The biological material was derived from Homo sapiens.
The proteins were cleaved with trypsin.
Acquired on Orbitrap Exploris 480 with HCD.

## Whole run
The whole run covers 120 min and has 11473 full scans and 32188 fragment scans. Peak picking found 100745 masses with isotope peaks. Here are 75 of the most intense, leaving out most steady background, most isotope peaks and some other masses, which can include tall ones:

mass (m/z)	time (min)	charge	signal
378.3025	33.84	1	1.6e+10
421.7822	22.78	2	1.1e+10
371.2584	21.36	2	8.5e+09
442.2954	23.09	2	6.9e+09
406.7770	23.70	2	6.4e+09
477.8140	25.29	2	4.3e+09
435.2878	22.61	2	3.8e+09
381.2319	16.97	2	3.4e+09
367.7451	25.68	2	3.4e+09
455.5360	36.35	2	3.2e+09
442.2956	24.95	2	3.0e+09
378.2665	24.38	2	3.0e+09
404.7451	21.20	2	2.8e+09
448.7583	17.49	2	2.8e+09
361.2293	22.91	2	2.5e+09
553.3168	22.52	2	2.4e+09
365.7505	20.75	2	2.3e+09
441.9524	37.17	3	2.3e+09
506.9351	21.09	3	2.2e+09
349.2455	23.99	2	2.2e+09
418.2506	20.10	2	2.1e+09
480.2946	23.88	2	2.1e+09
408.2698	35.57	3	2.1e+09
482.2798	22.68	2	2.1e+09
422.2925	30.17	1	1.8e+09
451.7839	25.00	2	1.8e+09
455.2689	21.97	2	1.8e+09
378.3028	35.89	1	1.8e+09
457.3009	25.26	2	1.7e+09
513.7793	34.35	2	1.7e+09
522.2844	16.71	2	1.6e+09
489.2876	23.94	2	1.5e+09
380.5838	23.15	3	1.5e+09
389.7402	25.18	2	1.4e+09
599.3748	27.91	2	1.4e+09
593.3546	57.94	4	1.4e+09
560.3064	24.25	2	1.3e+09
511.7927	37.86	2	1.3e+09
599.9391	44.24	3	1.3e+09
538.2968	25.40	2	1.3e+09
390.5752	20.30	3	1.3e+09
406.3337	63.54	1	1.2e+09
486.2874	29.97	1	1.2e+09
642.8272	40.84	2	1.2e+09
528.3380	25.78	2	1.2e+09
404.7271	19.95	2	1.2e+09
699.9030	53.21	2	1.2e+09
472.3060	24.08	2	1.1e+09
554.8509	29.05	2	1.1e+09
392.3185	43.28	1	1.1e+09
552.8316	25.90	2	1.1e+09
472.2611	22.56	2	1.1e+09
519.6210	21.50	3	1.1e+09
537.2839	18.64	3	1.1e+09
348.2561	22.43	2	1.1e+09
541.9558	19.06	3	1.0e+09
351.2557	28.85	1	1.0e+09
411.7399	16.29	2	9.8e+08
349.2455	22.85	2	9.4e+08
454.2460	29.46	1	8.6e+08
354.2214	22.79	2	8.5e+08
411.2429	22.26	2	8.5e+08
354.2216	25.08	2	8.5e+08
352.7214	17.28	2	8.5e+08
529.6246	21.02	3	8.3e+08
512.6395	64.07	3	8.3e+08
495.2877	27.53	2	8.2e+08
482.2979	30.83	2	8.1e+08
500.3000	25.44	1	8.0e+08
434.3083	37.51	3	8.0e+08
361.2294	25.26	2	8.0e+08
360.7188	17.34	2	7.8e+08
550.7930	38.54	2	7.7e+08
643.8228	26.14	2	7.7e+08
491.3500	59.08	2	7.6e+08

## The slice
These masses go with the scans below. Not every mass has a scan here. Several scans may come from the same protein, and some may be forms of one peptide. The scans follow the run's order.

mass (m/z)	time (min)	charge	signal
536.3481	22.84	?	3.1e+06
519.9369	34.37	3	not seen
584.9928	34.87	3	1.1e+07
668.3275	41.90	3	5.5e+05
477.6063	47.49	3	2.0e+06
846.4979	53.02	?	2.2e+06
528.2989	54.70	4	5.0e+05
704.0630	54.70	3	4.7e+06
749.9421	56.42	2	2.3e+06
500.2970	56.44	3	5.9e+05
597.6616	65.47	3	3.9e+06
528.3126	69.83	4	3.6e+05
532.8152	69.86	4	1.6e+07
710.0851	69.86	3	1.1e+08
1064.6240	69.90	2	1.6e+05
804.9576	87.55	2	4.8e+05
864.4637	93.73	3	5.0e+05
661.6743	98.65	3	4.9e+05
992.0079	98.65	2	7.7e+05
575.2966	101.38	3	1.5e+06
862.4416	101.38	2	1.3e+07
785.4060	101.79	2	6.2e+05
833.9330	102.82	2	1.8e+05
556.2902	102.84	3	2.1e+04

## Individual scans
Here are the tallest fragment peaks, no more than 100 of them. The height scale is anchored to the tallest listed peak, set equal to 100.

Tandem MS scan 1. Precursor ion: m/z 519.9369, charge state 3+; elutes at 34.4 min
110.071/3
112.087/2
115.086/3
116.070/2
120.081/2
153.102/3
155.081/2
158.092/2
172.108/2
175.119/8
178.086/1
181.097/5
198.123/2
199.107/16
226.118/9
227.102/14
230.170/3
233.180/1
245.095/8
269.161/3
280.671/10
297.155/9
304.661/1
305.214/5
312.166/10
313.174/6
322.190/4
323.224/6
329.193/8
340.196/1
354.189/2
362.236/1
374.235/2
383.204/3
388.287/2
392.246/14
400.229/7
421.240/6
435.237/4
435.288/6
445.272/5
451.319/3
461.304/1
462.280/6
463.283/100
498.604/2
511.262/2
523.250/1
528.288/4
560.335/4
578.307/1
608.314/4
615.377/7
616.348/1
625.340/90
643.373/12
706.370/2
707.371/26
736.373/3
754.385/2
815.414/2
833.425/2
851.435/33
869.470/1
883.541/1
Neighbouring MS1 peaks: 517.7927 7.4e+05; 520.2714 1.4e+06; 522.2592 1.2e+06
First choice: [TMTpro]-SAPM[Oxidation]PEPQAPGR
Confidence: very high, 98%
Protein: Immunoglobulin heavy constant mu (IGHM, P01871) (or a close relative)
Fragment ions: R-NH3 immonium 112.087; internal-PG 155.081; y_1-NH3 158.092; y_1 175.119; internal-PQ-CO 198.123; internal-PE-CO 199.107; internal-PQ 226.118; internal-PE 227.102; internal-PM[Oxidation] 245.095; internal-PQA 297.155; y_6-NH3++ 304.661; whole tag 305.214; y_3-NH3 312.166; y_6++ 313.174; y_3 329.193; y_4-NH3 383.204; b_1 392.246; y_4 400.229; a_2 435.288; b_2-H2O 445.272; b_2 463.283; p-CH4SO+++ 498.604; y_5-NH3 511.262; internal-PEPQA 523.250; y_5 528.288; b_3 560.335; y_6-NH3 608.314; y_6 625.340; b_4-CH4SO 643.373; b_4 707.371; y_7-H2O 736.373; y_7 754.385; y_8-H2O 833.425; y_8 851.435; b_6-CH4SO 869.470

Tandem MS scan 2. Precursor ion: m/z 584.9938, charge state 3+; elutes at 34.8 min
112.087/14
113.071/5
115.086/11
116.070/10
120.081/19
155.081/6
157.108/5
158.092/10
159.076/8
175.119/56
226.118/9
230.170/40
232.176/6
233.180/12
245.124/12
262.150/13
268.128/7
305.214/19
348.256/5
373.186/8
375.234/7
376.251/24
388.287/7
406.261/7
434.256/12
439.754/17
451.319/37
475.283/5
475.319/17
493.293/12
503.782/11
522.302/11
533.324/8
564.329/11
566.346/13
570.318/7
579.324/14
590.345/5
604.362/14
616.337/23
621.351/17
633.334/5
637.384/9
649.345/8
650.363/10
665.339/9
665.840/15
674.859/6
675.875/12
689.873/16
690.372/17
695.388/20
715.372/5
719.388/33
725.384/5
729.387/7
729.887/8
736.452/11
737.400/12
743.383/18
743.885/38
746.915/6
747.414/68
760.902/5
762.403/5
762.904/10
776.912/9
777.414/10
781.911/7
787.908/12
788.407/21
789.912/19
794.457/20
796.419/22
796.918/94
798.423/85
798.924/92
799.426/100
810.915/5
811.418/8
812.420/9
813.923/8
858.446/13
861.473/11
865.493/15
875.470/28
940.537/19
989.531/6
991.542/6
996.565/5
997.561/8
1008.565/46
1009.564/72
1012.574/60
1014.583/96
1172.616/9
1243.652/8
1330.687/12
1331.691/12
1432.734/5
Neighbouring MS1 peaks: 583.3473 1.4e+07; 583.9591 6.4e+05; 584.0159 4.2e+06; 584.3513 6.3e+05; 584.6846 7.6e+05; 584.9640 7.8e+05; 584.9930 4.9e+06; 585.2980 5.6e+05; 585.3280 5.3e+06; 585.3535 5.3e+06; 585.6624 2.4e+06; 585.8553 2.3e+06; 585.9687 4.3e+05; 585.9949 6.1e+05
First choice: [TMTpro]-TSAGTRQPQFISR
Confidence: very high, 99%
Protein: Vitronectin (VTN, P04004)
Fragment ions: R-NH3 immonium 112.087; F immonium 120.081; y_1-H2O 157.108; y_1-NH3 158.092; y_1 175.119; y_2-NH3 245.124; y_2 262.150; whole tag 305.214; internal-PQF 373.186; y_3 375.234; b_1 406.261; b_6++ 439.754; b_2-H2O 475.283; b_2 493.293; b_7++ 503.782; y_4 522.302; b_3 564.329; b_9++ 616.337; b_4 621.351; y_5-NH3 633.334; y_5 650.363; y_12-NH3++ 665.840; b_10++ 689.873; b_10++ iso1 690.372; y_6 747.414; y_7-NH3 858.446; b_6-NH3 861.473; y_7 875.470; b_7-NH3 989.531; y_10-NH3 1172.616; y_11-NH3 1243.652; y_12-NH3 1330.687; y_12-NH3 iso1 1331.691

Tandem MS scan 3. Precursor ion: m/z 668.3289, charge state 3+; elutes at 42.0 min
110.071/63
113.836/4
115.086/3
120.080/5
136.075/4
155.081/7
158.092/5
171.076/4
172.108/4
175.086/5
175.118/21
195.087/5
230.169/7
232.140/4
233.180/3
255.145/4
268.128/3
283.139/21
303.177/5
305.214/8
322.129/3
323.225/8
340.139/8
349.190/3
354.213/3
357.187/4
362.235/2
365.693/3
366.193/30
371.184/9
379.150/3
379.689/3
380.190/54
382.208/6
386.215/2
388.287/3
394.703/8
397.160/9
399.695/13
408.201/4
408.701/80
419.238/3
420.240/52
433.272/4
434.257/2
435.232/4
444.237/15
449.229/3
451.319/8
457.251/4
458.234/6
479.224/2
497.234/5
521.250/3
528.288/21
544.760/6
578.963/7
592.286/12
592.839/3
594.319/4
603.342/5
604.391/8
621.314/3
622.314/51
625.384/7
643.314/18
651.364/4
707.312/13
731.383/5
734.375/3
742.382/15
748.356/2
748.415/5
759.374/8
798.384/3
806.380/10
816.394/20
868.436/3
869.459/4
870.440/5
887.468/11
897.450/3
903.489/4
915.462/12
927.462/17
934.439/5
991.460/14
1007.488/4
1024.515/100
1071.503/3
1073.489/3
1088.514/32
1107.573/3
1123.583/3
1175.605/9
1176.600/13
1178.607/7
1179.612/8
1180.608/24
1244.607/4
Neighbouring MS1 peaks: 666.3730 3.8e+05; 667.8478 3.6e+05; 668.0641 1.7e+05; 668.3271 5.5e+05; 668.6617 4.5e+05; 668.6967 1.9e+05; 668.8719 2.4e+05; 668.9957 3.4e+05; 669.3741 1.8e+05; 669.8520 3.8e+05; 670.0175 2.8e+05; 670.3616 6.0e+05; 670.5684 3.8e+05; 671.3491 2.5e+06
First choice: [TMTpro]-DW[Oxidation]HGVPGQVDAAM[Oxidation]AGR
Confidence: moderate, 75%
Alternatives: something unlisted [very low, 25%]
Protein: Vitronectin (VTN, P04004), if the peptide is right
Fragment ions: H immonium 110.071; internal-PG 155.081; y_1-NH3 158.092; y_1 175.118; internal-HG 195.087; y_2 232.140; internal-PGQ 283.139; y_3 303.177; whole tag 305.214; internal-W[Oxidation]H 340.139; b_3-H2O++ 371.184; b_3++ 380.190; internal-VPGQ 382.208; y_4-CH4SO 386.215; internal-W[Oxidation]HG 397.160; b_4-H2O++ 399.695; b_4++ 408.701; b_1 420.240; b_5-H2O++ 449.229; y_5-CH4SO 457.251; b_5++ 458.234; internal-PGQVD 497.234; y_5 521.250; y_6-CH4SO 528.288; y_11++ 544.760; y_6 592.286; a_2 594.319; b_2 622.314; y_7-CH4SO 643.314; y_7 707.312; a_3 731.383; y_8-CH4SO 742.382; b_3 759.374; b_4-H2O 798.384; y_8 806.380; b_4 816.394; y_9-CH4SO 870.440; a_5 887.468; b_5-H2O 897.450; b_5 915.462; y_10-CH4SO 927.462; y_9 934.439; y_10 991.460; y_11-CH4SO 1024.515; y_11 1088.514; y_12-CH4SO 1123.583; y_13-CH4SO 1180.608; y_13 1244.607

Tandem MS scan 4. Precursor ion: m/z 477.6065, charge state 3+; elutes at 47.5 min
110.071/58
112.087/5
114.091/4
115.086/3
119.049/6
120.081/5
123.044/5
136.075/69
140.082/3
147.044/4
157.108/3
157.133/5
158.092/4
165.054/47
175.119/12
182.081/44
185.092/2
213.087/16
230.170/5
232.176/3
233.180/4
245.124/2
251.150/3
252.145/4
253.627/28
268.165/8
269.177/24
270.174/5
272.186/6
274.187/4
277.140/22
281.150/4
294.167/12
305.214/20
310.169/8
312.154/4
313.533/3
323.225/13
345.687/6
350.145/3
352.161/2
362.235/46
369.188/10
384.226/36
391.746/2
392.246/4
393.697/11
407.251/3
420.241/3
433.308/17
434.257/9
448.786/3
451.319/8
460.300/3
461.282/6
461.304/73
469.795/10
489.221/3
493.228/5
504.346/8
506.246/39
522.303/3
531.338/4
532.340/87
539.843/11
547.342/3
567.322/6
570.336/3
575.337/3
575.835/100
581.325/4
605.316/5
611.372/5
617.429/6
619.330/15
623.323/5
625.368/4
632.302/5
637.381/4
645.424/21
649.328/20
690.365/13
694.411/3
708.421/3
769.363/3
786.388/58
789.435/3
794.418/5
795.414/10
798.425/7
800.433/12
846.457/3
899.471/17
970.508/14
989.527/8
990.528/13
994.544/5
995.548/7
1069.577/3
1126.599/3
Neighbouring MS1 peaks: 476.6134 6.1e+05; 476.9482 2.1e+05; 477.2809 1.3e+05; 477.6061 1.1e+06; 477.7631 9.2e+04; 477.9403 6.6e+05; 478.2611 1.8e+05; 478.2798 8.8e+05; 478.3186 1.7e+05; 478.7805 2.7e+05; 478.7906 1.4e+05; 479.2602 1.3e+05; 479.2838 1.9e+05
First choice: [TMTpro]-GVALHRPDVY
Confidence: very high, 99%
Protein: Immunoglobulin heavy constant mu (IGHM, P01871) (or a close relative)
Fragment ions: H immonium 110.071; R-NH3 immonium 112.087; Y immonium 136.075; y_1 182.081; internal-PD-CO 185.092; internal-PD 213.087; internal-LH 251.150; y_2 281.150; internal-HR 294.167; whole tag 305.214; internal-PDV 312.154; b_1 362.235; internal-RPD 369.188; b_5++ 391.746; y_6++ 393.697; internal-LHR 407.251; a_2 433.308; b_6-NH3++ 461.282; b_2 461.304; b_6++ 469.795; y_4 493.228; a_3 504.346; internal-HRPD 506.246; b_3 532.340; b_8-NH3++ 567.322; b_8++ 575.835; a_4 617.429; b_9++ 625.368; y_5-NH3 632.302; b_4 645.424; y_5 649.328; y_6-NH3 769.363; y_6 786.388; y_7 899.471; y_8 970.508; y_9 1069.577

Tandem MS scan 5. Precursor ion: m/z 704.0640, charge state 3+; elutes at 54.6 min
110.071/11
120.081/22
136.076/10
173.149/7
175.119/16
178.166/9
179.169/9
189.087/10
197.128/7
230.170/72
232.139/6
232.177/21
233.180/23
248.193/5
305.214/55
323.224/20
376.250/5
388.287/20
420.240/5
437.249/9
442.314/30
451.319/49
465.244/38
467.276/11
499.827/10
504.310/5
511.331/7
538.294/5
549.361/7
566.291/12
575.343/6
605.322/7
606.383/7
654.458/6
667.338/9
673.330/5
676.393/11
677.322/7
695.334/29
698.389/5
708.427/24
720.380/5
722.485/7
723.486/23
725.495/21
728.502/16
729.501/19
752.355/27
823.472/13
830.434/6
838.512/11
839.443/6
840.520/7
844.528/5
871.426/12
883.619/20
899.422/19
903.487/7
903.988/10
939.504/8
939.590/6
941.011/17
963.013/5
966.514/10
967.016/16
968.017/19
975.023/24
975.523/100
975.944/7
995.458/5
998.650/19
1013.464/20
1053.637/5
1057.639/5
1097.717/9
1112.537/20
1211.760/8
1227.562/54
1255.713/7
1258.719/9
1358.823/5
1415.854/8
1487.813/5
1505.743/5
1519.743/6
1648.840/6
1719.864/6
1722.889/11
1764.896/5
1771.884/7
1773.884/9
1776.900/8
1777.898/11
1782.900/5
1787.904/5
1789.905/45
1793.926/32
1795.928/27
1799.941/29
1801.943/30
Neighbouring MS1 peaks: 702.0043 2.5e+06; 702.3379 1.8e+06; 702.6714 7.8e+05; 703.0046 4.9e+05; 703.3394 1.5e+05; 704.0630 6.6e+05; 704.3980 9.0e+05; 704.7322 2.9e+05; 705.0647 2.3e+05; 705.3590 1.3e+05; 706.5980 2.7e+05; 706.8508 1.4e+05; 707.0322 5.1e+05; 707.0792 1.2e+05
First choice: [TMTpro]-C[Carbamidomethyl]TEGFNVDK[TMTpro]K[TMTpro]
Confidence: very high, 99%
Protein: Vitronectin (VTN, P04004)
Fragment ions: F immonium 120.081; whole tag 305.214; a_1 437.249; y_2++ 442.314; y_1 451.319; b_1 465.244; y_3++ 499.827; a_2 538.294; y_4++ 549.361; b_2 566.291; y_5++ 606.383; a_3 667.338; b_3-H2O 677.322; b_3 695.334; p-NH3+++ 698.389; y_7++ 708.427; b_4 752.355; y_9++ 823.472; b_9++ 830.434; a_5 871.426; y_2 883.619; b_5 899.422; b_6-H2O 995.458; y_3 998.650; b_6 1013.464; y_4 1097.717; b_7 1112.537; y_5 1211.760; b_8 1227.562; y_6 1358.823; y_7 1415.854

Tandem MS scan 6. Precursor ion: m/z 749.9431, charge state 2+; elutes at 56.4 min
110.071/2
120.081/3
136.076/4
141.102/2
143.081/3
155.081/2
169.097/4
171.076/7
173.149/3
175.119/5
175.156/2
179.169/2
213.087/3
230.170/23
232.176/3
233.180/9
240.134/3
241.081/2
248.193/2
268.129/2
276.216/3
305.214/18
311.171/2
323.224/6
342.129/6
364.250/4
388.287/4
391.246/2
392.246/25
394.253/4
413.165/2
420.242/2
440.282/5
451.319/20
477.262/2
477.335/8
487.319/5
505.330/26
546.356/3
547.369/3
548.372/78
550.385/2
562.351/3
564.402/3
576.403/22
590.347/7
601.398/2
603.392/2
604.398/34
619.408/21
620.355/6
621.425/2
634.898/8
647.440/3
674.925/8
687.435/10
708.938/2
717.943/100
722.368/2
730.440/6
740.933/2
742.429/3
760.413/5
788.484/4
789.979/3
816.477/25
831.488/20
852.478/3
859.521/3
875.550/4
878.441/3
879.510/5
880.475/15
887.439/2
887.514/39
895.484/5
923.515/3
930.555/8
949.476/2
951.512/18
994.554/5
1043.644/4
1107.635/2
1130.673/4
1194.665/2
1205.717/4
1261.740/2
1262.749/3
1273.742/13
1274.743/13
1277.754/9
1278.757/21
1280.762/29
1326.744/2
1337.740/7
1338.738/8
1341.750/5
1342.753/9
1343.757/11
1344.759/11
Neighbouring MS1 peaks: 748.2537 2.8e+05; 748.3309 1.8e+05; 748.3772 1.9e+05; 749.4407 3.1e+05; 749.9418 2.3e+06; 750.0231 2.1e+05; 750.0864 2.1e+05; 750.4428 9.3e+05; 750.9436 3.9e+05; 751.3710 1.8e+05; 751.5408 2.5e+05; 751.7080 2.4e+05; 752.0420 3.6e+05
First choice: [TMTpro]-SLVM[Oxidation]EAPK[TMTpro]
Confidence: very high, 99%
Protein: Delta-sarcoglycan (SGCD, Q92629)
Fragment ions: whole tag 305.214; a_1 364.250; b_1 392.246; y_1 451.319; a_2 477.335; b_2-H2O 487.319; b_2 505.330; y_2 548.372; a_3 576.403; y_3-H2O 601.398; b_3 604.398; y_3 619.408; b_4-CH4SO 687.435; p-CH4SO++ 717.943; y_4-H2O 730.440; p-H2O++ 740.933; b_5-CH4SO 816.477; y_5-CH4SO 831.488; a_5 852.478; b_5 880.475; b_6-CH4SO 887.514; y_5 895.484; a_6 923.515; y_6-CH4SO 930.555; b_6 951.512; y_6 994.554; y_7-CH4SO 1043.644; y_7 1107.635

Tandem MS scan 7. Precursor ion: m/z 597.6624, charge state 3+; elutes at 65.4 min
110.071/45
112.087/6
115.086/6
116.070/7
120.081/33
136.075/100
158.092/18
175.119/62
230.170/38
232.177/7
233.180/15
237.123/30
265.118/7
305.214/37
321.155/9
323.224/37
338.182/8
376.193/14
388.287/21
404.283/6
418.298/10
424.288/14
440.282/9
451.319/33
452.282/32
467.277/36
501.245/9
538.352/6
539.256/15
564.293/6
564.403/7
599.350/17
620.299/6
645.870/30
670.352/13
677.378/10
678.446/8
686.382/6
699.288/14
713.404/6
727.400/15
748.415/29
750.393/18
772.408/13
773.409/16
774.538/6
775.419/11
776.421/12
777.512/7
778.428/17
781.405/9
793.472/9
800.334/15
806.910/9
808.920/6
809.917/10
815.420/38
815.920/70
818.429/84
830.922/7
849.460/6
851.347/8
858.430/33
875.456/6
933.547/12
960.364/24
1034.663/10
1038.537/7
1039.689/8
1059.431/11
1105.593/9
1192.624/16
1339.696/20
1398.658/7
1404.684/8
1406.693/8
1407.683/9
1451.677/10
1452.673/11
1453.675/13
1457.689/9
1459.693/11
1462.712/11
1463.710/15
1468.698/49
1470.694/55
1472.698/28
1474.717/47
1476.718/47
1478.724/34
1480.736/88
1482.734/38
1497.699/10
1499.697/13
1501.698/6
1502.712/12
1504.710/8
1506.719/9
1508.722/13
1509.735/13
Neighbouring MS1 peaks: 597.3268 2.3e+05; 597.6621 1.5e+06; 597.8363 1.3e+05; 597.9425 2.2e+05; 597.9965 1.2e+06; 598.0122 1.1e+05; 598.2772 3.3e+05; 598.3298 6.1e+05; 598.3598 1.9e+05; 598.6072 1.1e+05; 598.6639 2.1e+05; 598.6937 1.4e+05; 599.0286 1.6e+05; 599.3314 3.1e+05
First choice: [TMTpro]-FFSGDK[TMTpro]YYR
Confidence: very high, 99%
Protein: Vitronectin (VTN, P04004)
Fragment ions: R-NH3 immonium 112.087; F immonium 120.081; Y immonium 136.075; y_1-NH3 158.092; y_1 175.119; whole tag 305.214; y_2-NH3 321.155; y_2 338.182; a_1 424.288; b_1 452.282; y_4++ 467.277; y_3 501.245; b_2 599.350; b_6++ 645.870; y_8++ 670.352; b_3 686.382; b_7++ 727.400; b_5 858.430; y_4 933.547; y_6 1105.593; y_7 1192.624; y_8 1339.696

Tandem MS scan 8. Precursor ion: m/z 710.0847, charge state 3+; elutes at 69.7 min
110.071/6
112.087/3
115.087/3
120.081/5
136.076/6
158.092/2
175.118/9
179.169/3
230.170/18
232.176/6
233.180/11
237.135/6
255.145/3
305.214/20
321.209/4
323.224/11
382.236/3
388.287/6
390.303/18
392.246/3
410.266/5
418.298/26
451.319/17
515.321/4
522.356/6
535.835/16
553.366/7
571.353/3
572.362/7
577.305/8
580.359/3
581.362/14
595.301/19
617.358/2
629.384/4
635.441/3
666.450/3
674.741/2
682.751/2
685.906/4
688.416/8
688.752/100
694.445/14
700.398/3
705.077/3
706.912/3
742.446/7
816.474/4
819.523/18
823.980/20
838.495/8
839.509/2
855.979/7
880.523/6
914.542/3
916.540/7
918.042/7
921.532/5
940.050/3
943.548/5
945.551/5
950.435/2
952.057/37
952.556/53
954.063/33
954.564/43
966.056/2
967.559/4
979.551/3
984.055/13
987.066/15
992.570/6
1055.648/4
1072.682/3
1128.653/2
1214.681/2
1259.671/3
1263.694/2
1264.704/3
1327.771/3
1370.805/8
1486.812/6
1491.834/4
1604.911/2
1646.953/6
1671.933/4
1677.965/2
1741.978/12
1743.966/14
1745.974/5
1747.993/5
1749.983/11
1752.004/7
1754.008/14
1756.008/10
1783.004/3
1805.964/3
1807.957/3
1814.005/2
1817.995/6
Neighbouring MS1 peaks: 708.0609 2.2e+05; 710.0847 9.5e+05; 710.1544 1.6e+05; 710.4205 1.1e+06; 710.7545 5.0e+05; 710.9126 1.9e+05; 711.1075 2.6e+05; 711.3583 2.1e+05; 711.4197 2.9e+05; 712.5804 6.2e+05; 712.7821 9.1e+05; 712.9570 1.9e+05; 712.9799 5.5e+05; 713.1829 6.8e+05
First choice: [TMTpro]-IYISGM[Oxidation]APRPSLAK[TMTpro]
Confidence: very high, 99%
Protein: Vitronectin (VTN, P04004)
Fragment ions: R-NH3 immonium 112.087; Y immonium 136.076; whole tag 305.214; a_1 390.303; y_5++ 410.266; b_1 418.298; y_1 451.319; y_2 522.356; a_2 553.366; y_8++ 572.362; b_2 581.362; y_3 635.441; a_3 666.450; p-CH4SO+++ 688.752; b_3 694.445; y_5 819.523; y_13-CH4SO++ 823.980; b_5 838.495; y_13++ 855.979; b_6-CH4SO 921.532; b_7-CH4SO 992.570; y_7-NH3 1055.648; y_7 1072.682; y_11-CH4SO 1370.805; y_13-CH4SO 1646.953

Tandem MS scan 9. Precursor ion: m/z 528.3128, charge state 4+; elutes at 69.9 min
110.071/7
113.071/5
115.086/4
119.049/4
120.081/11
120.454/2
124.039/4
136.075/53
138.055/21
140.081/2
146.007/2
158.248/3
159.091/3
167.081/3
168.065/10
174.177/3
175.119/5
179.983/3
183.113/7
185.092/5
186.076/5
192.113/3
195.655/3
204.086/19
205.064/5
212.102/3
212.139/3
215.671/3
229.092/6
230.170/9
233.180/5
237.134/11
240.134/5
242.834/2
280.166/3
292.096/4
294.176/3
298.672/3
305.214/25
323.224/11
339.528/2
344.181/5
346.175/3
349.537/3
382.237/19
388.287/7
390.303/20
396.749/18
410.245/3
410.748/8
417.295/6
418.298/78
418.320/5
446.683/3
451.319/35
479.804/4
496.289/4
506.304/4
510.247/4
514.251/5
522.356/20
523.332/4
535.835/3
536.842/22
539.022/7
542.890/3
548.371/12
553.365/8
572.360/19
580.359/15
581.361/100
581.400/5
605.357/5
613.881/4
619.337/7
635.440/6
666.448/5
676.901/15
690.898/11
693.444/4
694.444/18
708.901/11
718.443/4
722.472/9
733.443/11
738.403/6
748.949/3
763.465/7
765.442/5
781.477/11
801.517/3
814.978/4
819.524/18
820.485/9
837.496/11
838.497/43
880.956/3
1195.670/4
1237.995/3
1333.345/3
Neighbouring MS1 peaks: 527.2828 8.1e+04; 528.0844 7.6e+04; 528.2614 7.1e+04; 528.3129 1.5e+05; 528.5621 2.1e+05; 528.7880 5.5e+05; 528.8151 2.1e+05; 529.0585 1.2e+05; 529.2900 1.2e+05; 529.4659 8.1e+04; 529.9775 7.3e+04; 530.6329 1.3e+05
Against scan 8, the neutral mass is about 18.01 Da lighter. Shared peaks include that scan's b_1, b_2, b_3, y_1, y_2, y_3, y_5 and y_8++. Moved by the same mass: scan 8's b_5 to 820.485.
First choice: [TMTpro]-IYIS[Dehydrated]GM[Oxidation]APRPSLAK[TMTpro]
Confidence: high, 85%
Alternatives: something unlisted [very low, 15%]
Protein: Vitronectin (VTN, P04004)
Fragment ions: Y immonium 136.075; internal-PS-H2O 167.081; internal-IS[Dehydrated] 183.113; internal-PS 185.092; internal-GM[Oxidation] 205.064; internal-IS[Dehydrated]G 240.134; whole tag 305.214; internal-YIS[Dehydrated] 346.175; a_1 390.303; b_1 418.298; y_1 451.319; y_6-NH3++ 479.804; y_2 522.356; y_7++ 536.842; a_2 553.365; y_8++ 572.360; b_2 581.361; y_3 635.440; a_3 666.448; y_11-CH4SO++ 676.901; b_3 694.444; y_11++ 708.901; y_4 722.472; y_12-CH4SO++ 733.443; b_11++ 738.403; b_4 763.465; y_12++ 765.442; y_5-H2O 801.517; y_5 819.524; b_5 820.485

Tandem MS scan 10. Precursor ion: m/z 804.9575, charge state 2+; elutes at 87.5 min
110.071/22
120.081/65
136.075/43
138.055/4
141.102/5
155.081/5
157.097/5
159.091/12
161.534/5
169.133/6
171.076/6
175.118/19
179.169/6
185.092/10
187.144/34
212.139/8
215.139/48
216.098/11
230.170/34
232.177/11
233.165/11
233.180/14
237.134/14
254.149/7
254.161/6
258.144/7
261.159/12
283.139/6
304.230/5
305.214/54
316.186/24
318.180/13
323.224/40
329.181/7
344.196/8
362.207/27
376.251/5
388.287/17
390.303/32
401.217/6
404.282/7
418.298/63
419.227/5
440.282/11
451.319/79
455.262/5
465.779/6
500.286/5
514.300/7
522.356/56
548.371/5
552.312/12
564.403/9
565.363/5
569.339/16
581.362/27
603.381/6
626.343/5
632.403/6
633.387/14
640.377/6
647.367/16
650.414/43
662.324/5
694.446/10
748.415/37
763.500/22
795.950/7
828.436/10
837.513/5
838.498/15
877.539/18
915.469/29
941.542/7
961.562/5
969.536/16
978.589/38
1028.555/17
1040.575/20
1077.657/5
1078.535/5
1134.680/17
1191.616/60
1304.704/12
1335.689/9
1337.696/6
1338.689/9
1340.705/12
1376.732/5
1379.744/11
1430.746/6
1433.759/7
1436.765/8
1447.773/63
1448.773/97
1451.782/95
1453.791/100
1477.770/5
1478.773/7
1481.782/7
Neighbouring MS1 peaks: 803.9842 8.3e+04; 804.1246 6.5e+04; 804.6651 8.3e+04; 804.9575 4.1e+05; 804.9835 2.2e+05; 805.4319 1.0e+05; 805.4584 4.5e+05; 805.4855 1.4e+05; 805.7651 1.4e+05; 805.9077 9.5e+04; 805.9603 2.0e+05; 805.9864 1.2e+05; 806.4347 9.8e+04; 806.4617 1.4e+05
Relative to scan 8, the neutral mass is about 519.33 Da lighter. Shared peaks include scan 8's b_1, b_2, b_3 and b_5.
First choice: [TMTpro]-IYISGMAPRPSL
Confidence: very high, 99%
Protein: Vitronectin (VTN, P04004)
Fragment ions: Y immonium 136.075; internal-ISG 258.144; whole tag 305.214; y_3 316.186; a_1 390.303; b_1 418.298; y_4-NH3 455.262; y_5-NH3 552.312; y_5 569.339; b_2 581.362; y_6 640.377; b_9++ 647.367; b_3 694.446; p-H2O++ 795.950; y_8 828.436; b_5 838.498; y_9 915.469; a_6 941.542; b_6 969.536; y_10 1028.555; b_7 1040.575; y_11 1191.616

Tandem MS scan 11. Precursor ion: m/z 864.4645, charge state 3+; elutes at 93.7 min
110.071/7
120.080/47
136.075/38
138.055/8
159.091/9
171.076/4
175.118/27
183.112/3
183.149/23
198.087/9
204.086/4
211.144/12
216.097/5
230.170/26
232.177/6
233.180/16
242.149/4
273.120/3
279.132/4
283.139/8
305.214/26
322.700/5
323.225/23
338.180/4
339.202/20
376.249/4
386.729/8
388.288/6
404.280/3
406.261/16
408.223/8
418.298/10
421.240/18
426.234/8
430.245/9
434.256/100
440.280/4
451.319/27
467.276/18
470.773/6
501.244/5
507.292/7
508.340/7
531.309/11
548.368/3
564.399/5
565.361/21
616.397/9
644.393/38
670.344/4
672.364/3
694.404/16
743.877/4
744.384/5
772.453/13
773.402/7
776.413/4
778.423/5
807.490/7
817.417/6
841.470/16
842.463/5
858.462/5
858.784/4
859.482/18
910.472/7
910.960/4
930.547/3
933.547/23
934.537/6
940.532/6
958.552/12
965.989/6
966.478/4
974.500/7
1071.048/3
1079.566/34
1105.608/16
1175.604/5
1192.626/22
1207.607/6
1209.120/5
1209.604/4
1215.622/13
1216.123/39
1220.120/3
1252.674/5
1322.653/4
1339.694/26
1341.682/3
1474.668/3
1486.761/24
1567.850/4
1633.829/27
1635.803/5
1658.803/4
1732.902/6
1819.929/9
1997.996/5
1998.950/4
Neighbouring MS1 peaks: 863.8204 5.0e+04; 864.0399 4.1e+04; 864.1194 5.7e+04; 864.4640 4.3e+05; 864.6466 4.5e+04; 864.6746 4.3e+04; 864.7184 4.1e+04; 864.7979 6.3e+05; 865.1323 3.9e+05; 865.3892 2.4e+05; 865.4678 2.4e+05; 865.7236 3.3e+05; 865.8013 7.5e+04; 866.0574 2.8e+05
Compared with scan 7, this peptide measures about 800.41 Da heavier. The peaks in common include that scan's y_1, y_2, y_3, y_4, y_4++, y_7, y_8 and y_8++.
First choice: [TMTpro]-EPIQSVFFFSGDK[TMTpro]YYR
Confidence: very high, 99%
Protein: Vitronectin (VTN, P04004)
Fragment ions: F immonium 120.080; Y immonium 136.075; y_1 175.118; internal-PI-CO 183.149; internal-QS-H2O 198.087; internal-PI 211.144; internal-QS 216.097; internal-IQ 242.149; whole tag 305.214; y_2 338.180; internal-PIQ 339.202; a_1 406.261; internal-PIQS 426.234; b_1 434.256; y_4++ 467.276; y_3 501.244; b_2 531.309; a_3 616.397; b_3 644.393; y_8++ 670.344; y_9++ 743.877; y_9++ iso1 744.384; b_4 772.453; y_10++ 817.417; b_5-H2O 841.470; b_5-NH3 842.463; p-H2O+++ 858.462; p-NH3+++ 858.784; b_5 859.482; y_12++ 910.472; y_4 933.547; b_6-H2O 940.532; b_6 958.552; y_13-NH3++ 965.989; y_13++ 974.500; y_15-NH3++ 1071.048; y_15++ 1079.566; b_7 1105.608; y_7-NH3 1175.604; y_7 1192.626; y_8 1339.694; y_10 1633.829; y_11 1732.902; y_12 1819.929

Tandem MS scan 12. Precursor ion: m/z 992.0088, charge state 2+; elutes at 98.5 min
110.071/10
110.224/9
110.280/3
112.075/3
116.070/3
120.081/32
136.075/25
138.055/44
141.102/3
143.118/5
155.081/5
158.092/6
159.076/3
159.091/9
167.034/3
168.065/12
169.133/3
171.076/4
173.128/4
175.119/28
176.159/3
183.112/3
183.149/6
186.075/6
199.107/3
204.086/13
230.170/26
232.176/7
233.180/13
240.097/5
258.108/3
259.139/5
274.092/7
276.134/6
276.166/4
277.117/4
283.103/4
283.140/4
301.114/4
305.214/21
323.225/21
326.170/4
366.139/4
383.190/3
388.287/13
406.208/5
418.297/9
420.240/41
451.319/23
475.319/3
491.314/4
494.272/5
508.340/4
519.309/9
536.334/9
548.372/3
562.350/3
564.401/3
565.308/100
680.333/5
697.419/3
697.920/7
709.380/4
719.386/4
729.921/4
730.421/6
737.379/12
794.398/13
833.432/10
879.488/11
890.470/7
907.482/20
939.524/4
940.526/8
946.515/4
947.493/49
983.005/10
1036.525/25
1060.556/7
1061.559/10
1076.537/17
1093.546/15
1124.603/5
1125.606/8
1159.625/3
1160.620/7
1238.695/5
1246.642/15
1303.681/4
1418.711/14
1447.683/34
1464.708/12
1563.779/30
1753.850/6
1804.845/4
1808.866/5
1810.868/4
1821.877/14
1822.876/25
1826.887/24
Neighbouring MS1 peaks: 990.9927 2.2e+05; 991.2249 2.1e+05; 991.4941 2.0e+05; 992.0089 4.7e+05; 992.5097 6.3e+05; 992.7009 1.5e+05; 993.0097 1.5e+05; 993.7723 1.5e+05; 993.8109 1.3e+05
First choice: [TMTpro]-DVW[Dioxidation]GIEGPIDAAFTR
Confidence: high, 90%
Protein: Vitronectin (VTN, P04004)
Fragment ions: F immonium 120.081; internal-GP 155.081; y_1-NH3 158.092; W immonium 159.091; y_1 175.119; internal-DAA 258.108; y_2-NH3 259.139; y_2 276.166; whole tag 305.214; internal-PID 326.170; internal-GPID 383.190; y_3-NH3 406.208; b_1 420.240; a_2 491.314; y_4 494.272; b_2 519.309; y_5 565.308; y_6 680.333; a_3 709.380; b_3 737.379; b_4 794.398; a_5 879.488; y_8 890.470; b_5 907.482; y_9 947.493; p-H2O++ 983.005; b_6 1036.525; y_10 1076.537; b_7 1093.546; y_12 1246.642; b_9 1303.681; b_10 1418.711; y_13-NH3 1447.683; y_13 1464.708; y_14 1563.779

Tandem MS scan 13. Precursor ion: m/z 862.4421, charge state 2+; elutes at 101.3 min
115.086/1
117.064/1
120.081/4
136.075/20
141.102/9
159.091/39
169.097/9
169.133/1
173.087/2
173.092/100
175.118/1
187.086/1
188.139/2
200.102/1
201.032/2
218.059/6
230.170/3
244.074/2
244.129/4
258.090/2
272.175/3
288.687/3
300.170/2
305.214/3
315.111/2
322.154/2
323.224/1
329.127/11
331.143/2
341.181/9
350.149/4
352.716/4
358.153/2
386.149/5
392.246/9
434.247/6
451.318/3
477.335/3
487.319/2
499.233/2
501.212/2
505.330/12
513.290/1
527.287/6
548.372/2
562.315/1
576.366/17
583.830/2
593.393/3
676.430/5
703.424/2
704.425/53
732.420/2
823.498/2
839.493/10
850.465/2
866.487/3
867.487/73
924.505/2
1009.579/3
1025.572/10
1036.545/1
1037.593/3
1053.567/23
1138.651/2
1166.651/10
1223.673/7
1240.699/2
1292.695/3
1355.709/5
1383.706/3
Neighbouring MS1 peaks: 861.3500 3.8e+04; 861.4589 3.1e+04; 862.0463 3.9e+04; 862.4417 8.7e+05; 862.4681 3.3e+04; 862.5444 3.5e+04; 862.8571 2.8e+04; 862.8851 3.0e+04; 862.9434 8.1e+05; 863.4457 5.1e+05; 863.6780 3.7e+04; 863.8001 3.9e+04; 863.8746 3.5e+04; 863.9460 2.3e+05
First choice: [TMTpro]-SIAQYWLGC[Carbamidomethyl]PAPG
Confidence: very high, 99%
Protein: Vitronectin (VTN, P04004)
Fragment ions: Y immonium 136.075; internal-PA-CO 141.102; W immonium 159.091; internal-PA 169.097; y_2 173.092; internal-AQ 200.102; internal-GC[Carbamidomethyl] 218.059; y_3 244.129; internal-C[Carbamidomethyl]P 258.090; internal-WL-CO 272.175; internal-WL 300.170; whole tag 305.214; internal-GC[Carbamidomethyl]P 315.111; internal-YW-CO 322.154; internal-C[Carbamidomethyl]PA 329.127; internal-LGC[Carbamidomethyl] 331.143; y_4 341.181; internal-YW 350.149; internal-GC[Carbamidomethyl]PA 386.149; b_1 392.246; a_2 477.335; b_2-H2O 487.319; y_5 501.212; b_2 505.330; a_3 548.372; b_3 576.366; a_4 676.430; b_4 704.425; a_5 839.493; b_5-NH3 850.465; b_5 867.487; a_6 1025.572; b_6-NH3 1036.545; b_6 1053.567; a_7 1138.651; b_7 1166.651; b_8 1223.673; a_9 1355.709; b_9 1383.706

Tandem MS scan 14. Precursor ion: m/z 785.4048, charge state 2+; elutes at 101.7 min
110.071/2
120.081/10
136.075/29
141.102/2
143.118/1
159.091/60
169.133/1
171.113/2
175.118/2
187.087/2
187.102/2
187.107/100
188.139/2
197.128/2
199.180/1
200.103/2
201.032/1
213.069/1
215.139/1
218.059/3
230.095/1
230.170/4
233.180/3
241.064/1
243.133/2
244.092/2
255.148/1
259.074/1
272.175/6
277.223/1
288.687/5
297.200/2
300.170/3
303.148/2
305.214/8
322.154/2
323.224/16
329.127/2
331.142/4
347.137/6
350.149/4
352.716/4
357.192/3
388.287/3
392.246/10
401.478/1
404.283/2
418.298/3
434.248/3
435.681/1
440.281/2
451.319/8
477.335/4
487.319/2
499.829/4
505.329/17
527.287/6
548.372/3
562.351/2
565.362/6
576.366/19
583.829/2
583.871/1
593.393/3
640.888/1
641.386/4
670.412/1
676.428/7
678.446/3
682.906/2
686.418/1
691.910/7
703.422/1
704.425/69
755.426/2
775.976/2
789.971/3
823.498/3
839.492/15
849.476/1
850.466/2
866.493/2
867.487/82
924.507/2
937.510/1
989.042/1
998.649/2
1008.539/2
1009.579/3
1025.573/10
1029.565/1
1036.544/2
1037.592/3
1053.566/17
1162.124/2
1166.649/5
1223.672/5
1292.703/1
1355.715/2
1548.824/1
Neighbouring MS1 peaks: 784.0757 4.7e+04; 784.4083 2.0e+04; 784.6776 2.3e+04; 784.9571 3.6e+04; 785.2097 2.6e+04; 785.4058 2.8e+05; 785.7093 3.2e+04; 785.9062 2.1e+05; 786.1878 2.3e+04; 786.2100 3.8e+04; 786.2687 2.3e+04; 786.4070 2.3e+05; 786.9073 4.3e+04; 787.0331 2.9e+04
Against scan 13, the neutral mass is about 154.07 Da lighter. Shared peaks include that scan's b_1, b_2, b_3, b_4, b_5, b_6, b_7 and b_8. Moved by the same mass: scan 13's y_4 to 187.107 (y_2 here), y_5 to 347.137 (y_3 here).
First choice: [TMTpro]-SIAQYWLGC[Carbamidomethyl]PA
Confidence: very high, 99%
Protein: Vitronectin (VTN, P04004)
Fragment ions: Y immonium 136.075; internal-LG-CO 143.118; W immonium 159.091; internal-LG 171.113; y_2 187.107; internal-AQ 200.103; internal-GC[Carbamidomethyl] 218.059; internal-WL-CO 272.175; internal-WL 300.170; whole tag 305.214; internal-YW-CO 322.154; y_3-H2O 329.127; internal-LGC[Carbamidomethyl] 331.142; y_3 347.137; internal-YW 350.149; internal-WLG 357.192; b_1 392.246; a_2 477.335; b_2-H2O 487.319; b_2 505.329; a_3 548.372; b_3 576.366; a_4 676.428; b_4-H2O 686.418; b_4 704.425; a_5 839.492; b_5-H2O 849.476; b_5-NH3 850.466; b_5 867.487; a_6 1025.573; b_6-NH3 1036.544; b_6 1053.566; b_7 1166.649; b_8 1223.672

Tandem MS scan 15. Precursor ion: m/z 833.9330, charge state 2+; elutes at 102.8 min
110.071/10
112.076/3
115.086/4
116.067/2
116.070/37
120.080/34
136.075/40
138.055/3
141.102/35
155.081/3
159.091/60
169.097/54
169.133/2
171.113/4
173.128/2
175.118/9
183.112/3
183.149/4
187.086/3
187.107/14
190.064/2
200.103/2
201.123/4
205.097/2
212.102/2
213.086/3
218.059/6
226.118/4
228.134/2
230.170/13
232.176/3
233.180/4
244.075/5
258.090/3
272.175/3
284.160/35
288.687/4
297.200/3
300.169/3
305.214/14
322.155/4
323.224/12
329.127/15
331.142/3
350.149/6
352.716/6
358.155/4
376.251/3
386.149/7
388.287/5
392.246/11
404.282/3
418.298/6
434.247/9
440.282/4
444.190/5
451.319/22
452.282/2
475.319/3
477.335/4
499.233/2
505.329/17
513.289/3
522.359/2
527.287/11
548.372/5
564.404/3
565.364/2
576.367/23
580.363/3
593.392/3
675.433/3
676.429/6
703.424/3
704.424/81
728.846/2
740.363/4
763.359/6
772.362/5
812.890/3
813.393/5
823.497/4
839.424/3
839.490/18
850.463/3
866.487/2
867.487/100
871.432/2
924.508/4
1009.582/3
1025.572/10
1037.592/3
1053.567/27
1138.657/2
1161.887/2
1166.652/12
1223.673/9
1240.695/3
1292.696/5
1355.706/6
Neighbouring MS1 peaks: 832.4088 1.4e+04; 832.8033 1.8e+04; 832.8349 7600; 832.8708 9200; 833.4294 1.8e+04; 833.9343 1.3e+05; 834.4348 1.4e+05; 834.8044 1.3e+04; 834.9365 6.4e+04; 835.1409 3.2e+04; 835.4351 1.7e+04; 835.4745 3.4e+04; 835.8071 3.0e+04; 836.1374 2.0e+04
Against scan 13, this peptide measures about 57.02 Da lighter. Shared peaks include scan 13's b_1, b_2, b_3, b_4, b_5, b_6, b_7 and b_8. Shifted by that mass: that scan's y_2 to 116.070 (y_1 here), y_3 to 187.107 (y_2 here), y_4 to 284.160 (y_3 here), y_5 to 444.190 (y_4 here).
First choice: [TMTpro]-SIAQYWLGC[Carbamidomethyl]PAP
Confidence: very high, 99%
Protein: Vitronectin (VTN, P04004)
Fragment ions: y_1 116.070; Y immonium 136.075; W immonium 159.091; y_2-H2O 169.097; internal-LG 171.113; y_2 187.107; internal-GC[Carbamidomethyl]-CO 190.064; internal-AQ 200.103; internal-GC[Carbamidomethyl] 218.059; internal-C[Carbamidomethyl]P 258.090; internal-WL-CO 272.175; y_3 284.160; internal-WL 300.169; whole tag 305.214; internal-YW-CO 322.155; internal-C[Carbamidomethyl]PA 329.127; internal-LGC[Carbamidomethyl] 331.142; internal-YW 350.149; internal-GC[Carbamidomethyl]PA 386.149; b_1 392.246; y_4 444.190; a_2 477.335; b_2 505.329; a_3 548.372; b_3 576.367; a_4 676.429; b_4 704.424; a_5 839.490; b_5-NH3 850.463; b_5 867.487; a_6 1025.572; b_6 1053.567; a_7 1138.657; b_7 1166.652; b_8 1223.673

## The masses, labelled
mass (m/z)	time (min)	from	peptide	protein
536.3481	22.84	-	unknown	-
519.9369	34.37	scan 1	[TMTpro]-SAPM[Oxidation]PEPQAPGR	IGHM (or a close relative)
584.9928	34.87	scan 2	[TMTpro]-TSAGTRQPQFISR	VTN
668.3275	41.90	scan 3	[TMTpro]-DW[Oxidation]HGVPGQVDAAM[Oxidation]AGR (uncertain)	VTN, if the peptide is right
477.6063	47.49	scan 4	[TMTpro]-GVALHRPDVY	IGHM (or a close relative)
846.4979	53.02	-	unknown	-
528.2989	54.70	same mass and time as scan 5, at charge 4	[TMTpro]-C[Carbamidomethyl]TEGFNVDK[TMTpro]K[TMTpro]	VTN
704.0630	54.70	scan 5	[TMTpro]-C[Carbamidomethyl]TEGFNVDK[TMTpro]K[TMTpro]	VTN
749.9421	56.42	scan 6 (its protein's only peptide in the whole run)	[TMTpro]-SLVM[Oxidation]EAPK[TMTpro]	SGCD (rests on one peptide)
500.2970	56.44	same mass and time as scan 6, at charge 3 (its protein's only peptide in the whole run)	[TMTpro]-SLVM[Oxidation]EAPK[TMTpro]	SGCD (rests on one peptide)
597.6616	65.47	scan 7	[TMTpro]-FFSGDK[TMTpro]YYR	VTN
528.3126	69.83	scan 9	[TMTpro]-IYIS[Dehydrated]GM[Oxidation]APRPSLAK[TMTpro]	VTN
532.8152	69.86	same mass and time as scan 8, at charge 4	[TMTpro]-IYISGM[Oxidation]APRPSLAK[TMTpro]	VTN
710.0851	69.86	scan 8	[TMTpro]-IYISGM[Oxidation]APRPSLAK[TMTpro]	VTN
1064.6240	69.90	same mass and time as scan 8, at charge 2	[TMTpro]-IYISGM[Oxidation]APRPSLAK[TMTpro]	VTN
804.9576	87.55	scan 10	[TMTpro]-IYISGMAPRPSL	VTN
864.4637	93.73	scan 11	[TMTpro]-EPIQSVFFFSGDK[TMTpro]YYR	VTN
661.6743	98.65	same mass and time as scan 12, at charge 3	[TMTpro]-DVW[Dioxidation]GIEGPIDAAFTR	VTN
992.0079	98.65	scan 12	[TMTpro]-DVW[Dioxidation]GIEGPIDAAFTR	VTN
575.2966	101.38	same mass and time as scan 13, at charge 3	[TMTpro]-SIAQYWLGC[Carbamidomethyl]PAPG	VTN
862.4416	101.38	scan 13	[TMTpro]-SIAQYWLGC[Carbamidomethyl]PAPG	VTN
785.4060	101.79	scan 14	[TMTpro]-SIAQYWLGC[Carbamidomethyl]PA	VTN
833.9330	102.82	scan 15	[TMTpro]-SIAQYWLGC[Carbamidomethyl]PAP	VTN
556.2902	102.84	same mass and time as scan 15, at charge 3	[TMTpro]-SIAQYWLGC[Carbamidomethyl]PAP	VTN

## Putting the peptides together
- Scans 1 and 4: 2 peptides of Immunoglobulin heavy constant mu (IGHM, P01871). These scans cover residues 323-332 and 380-391 of its 474 residues. Each could also come from a close relative.
- Scans 2, 5, 7, 8, 9, 10, 11, 12, 13, 14 and 15: 10 peptides of Vitronectin (VTN, P04004). These scans cover residues 28-37, 198-212, 325-337, 354-367, 431-446 and 464-476 of its 478 residues. Scan 3 may belong here too.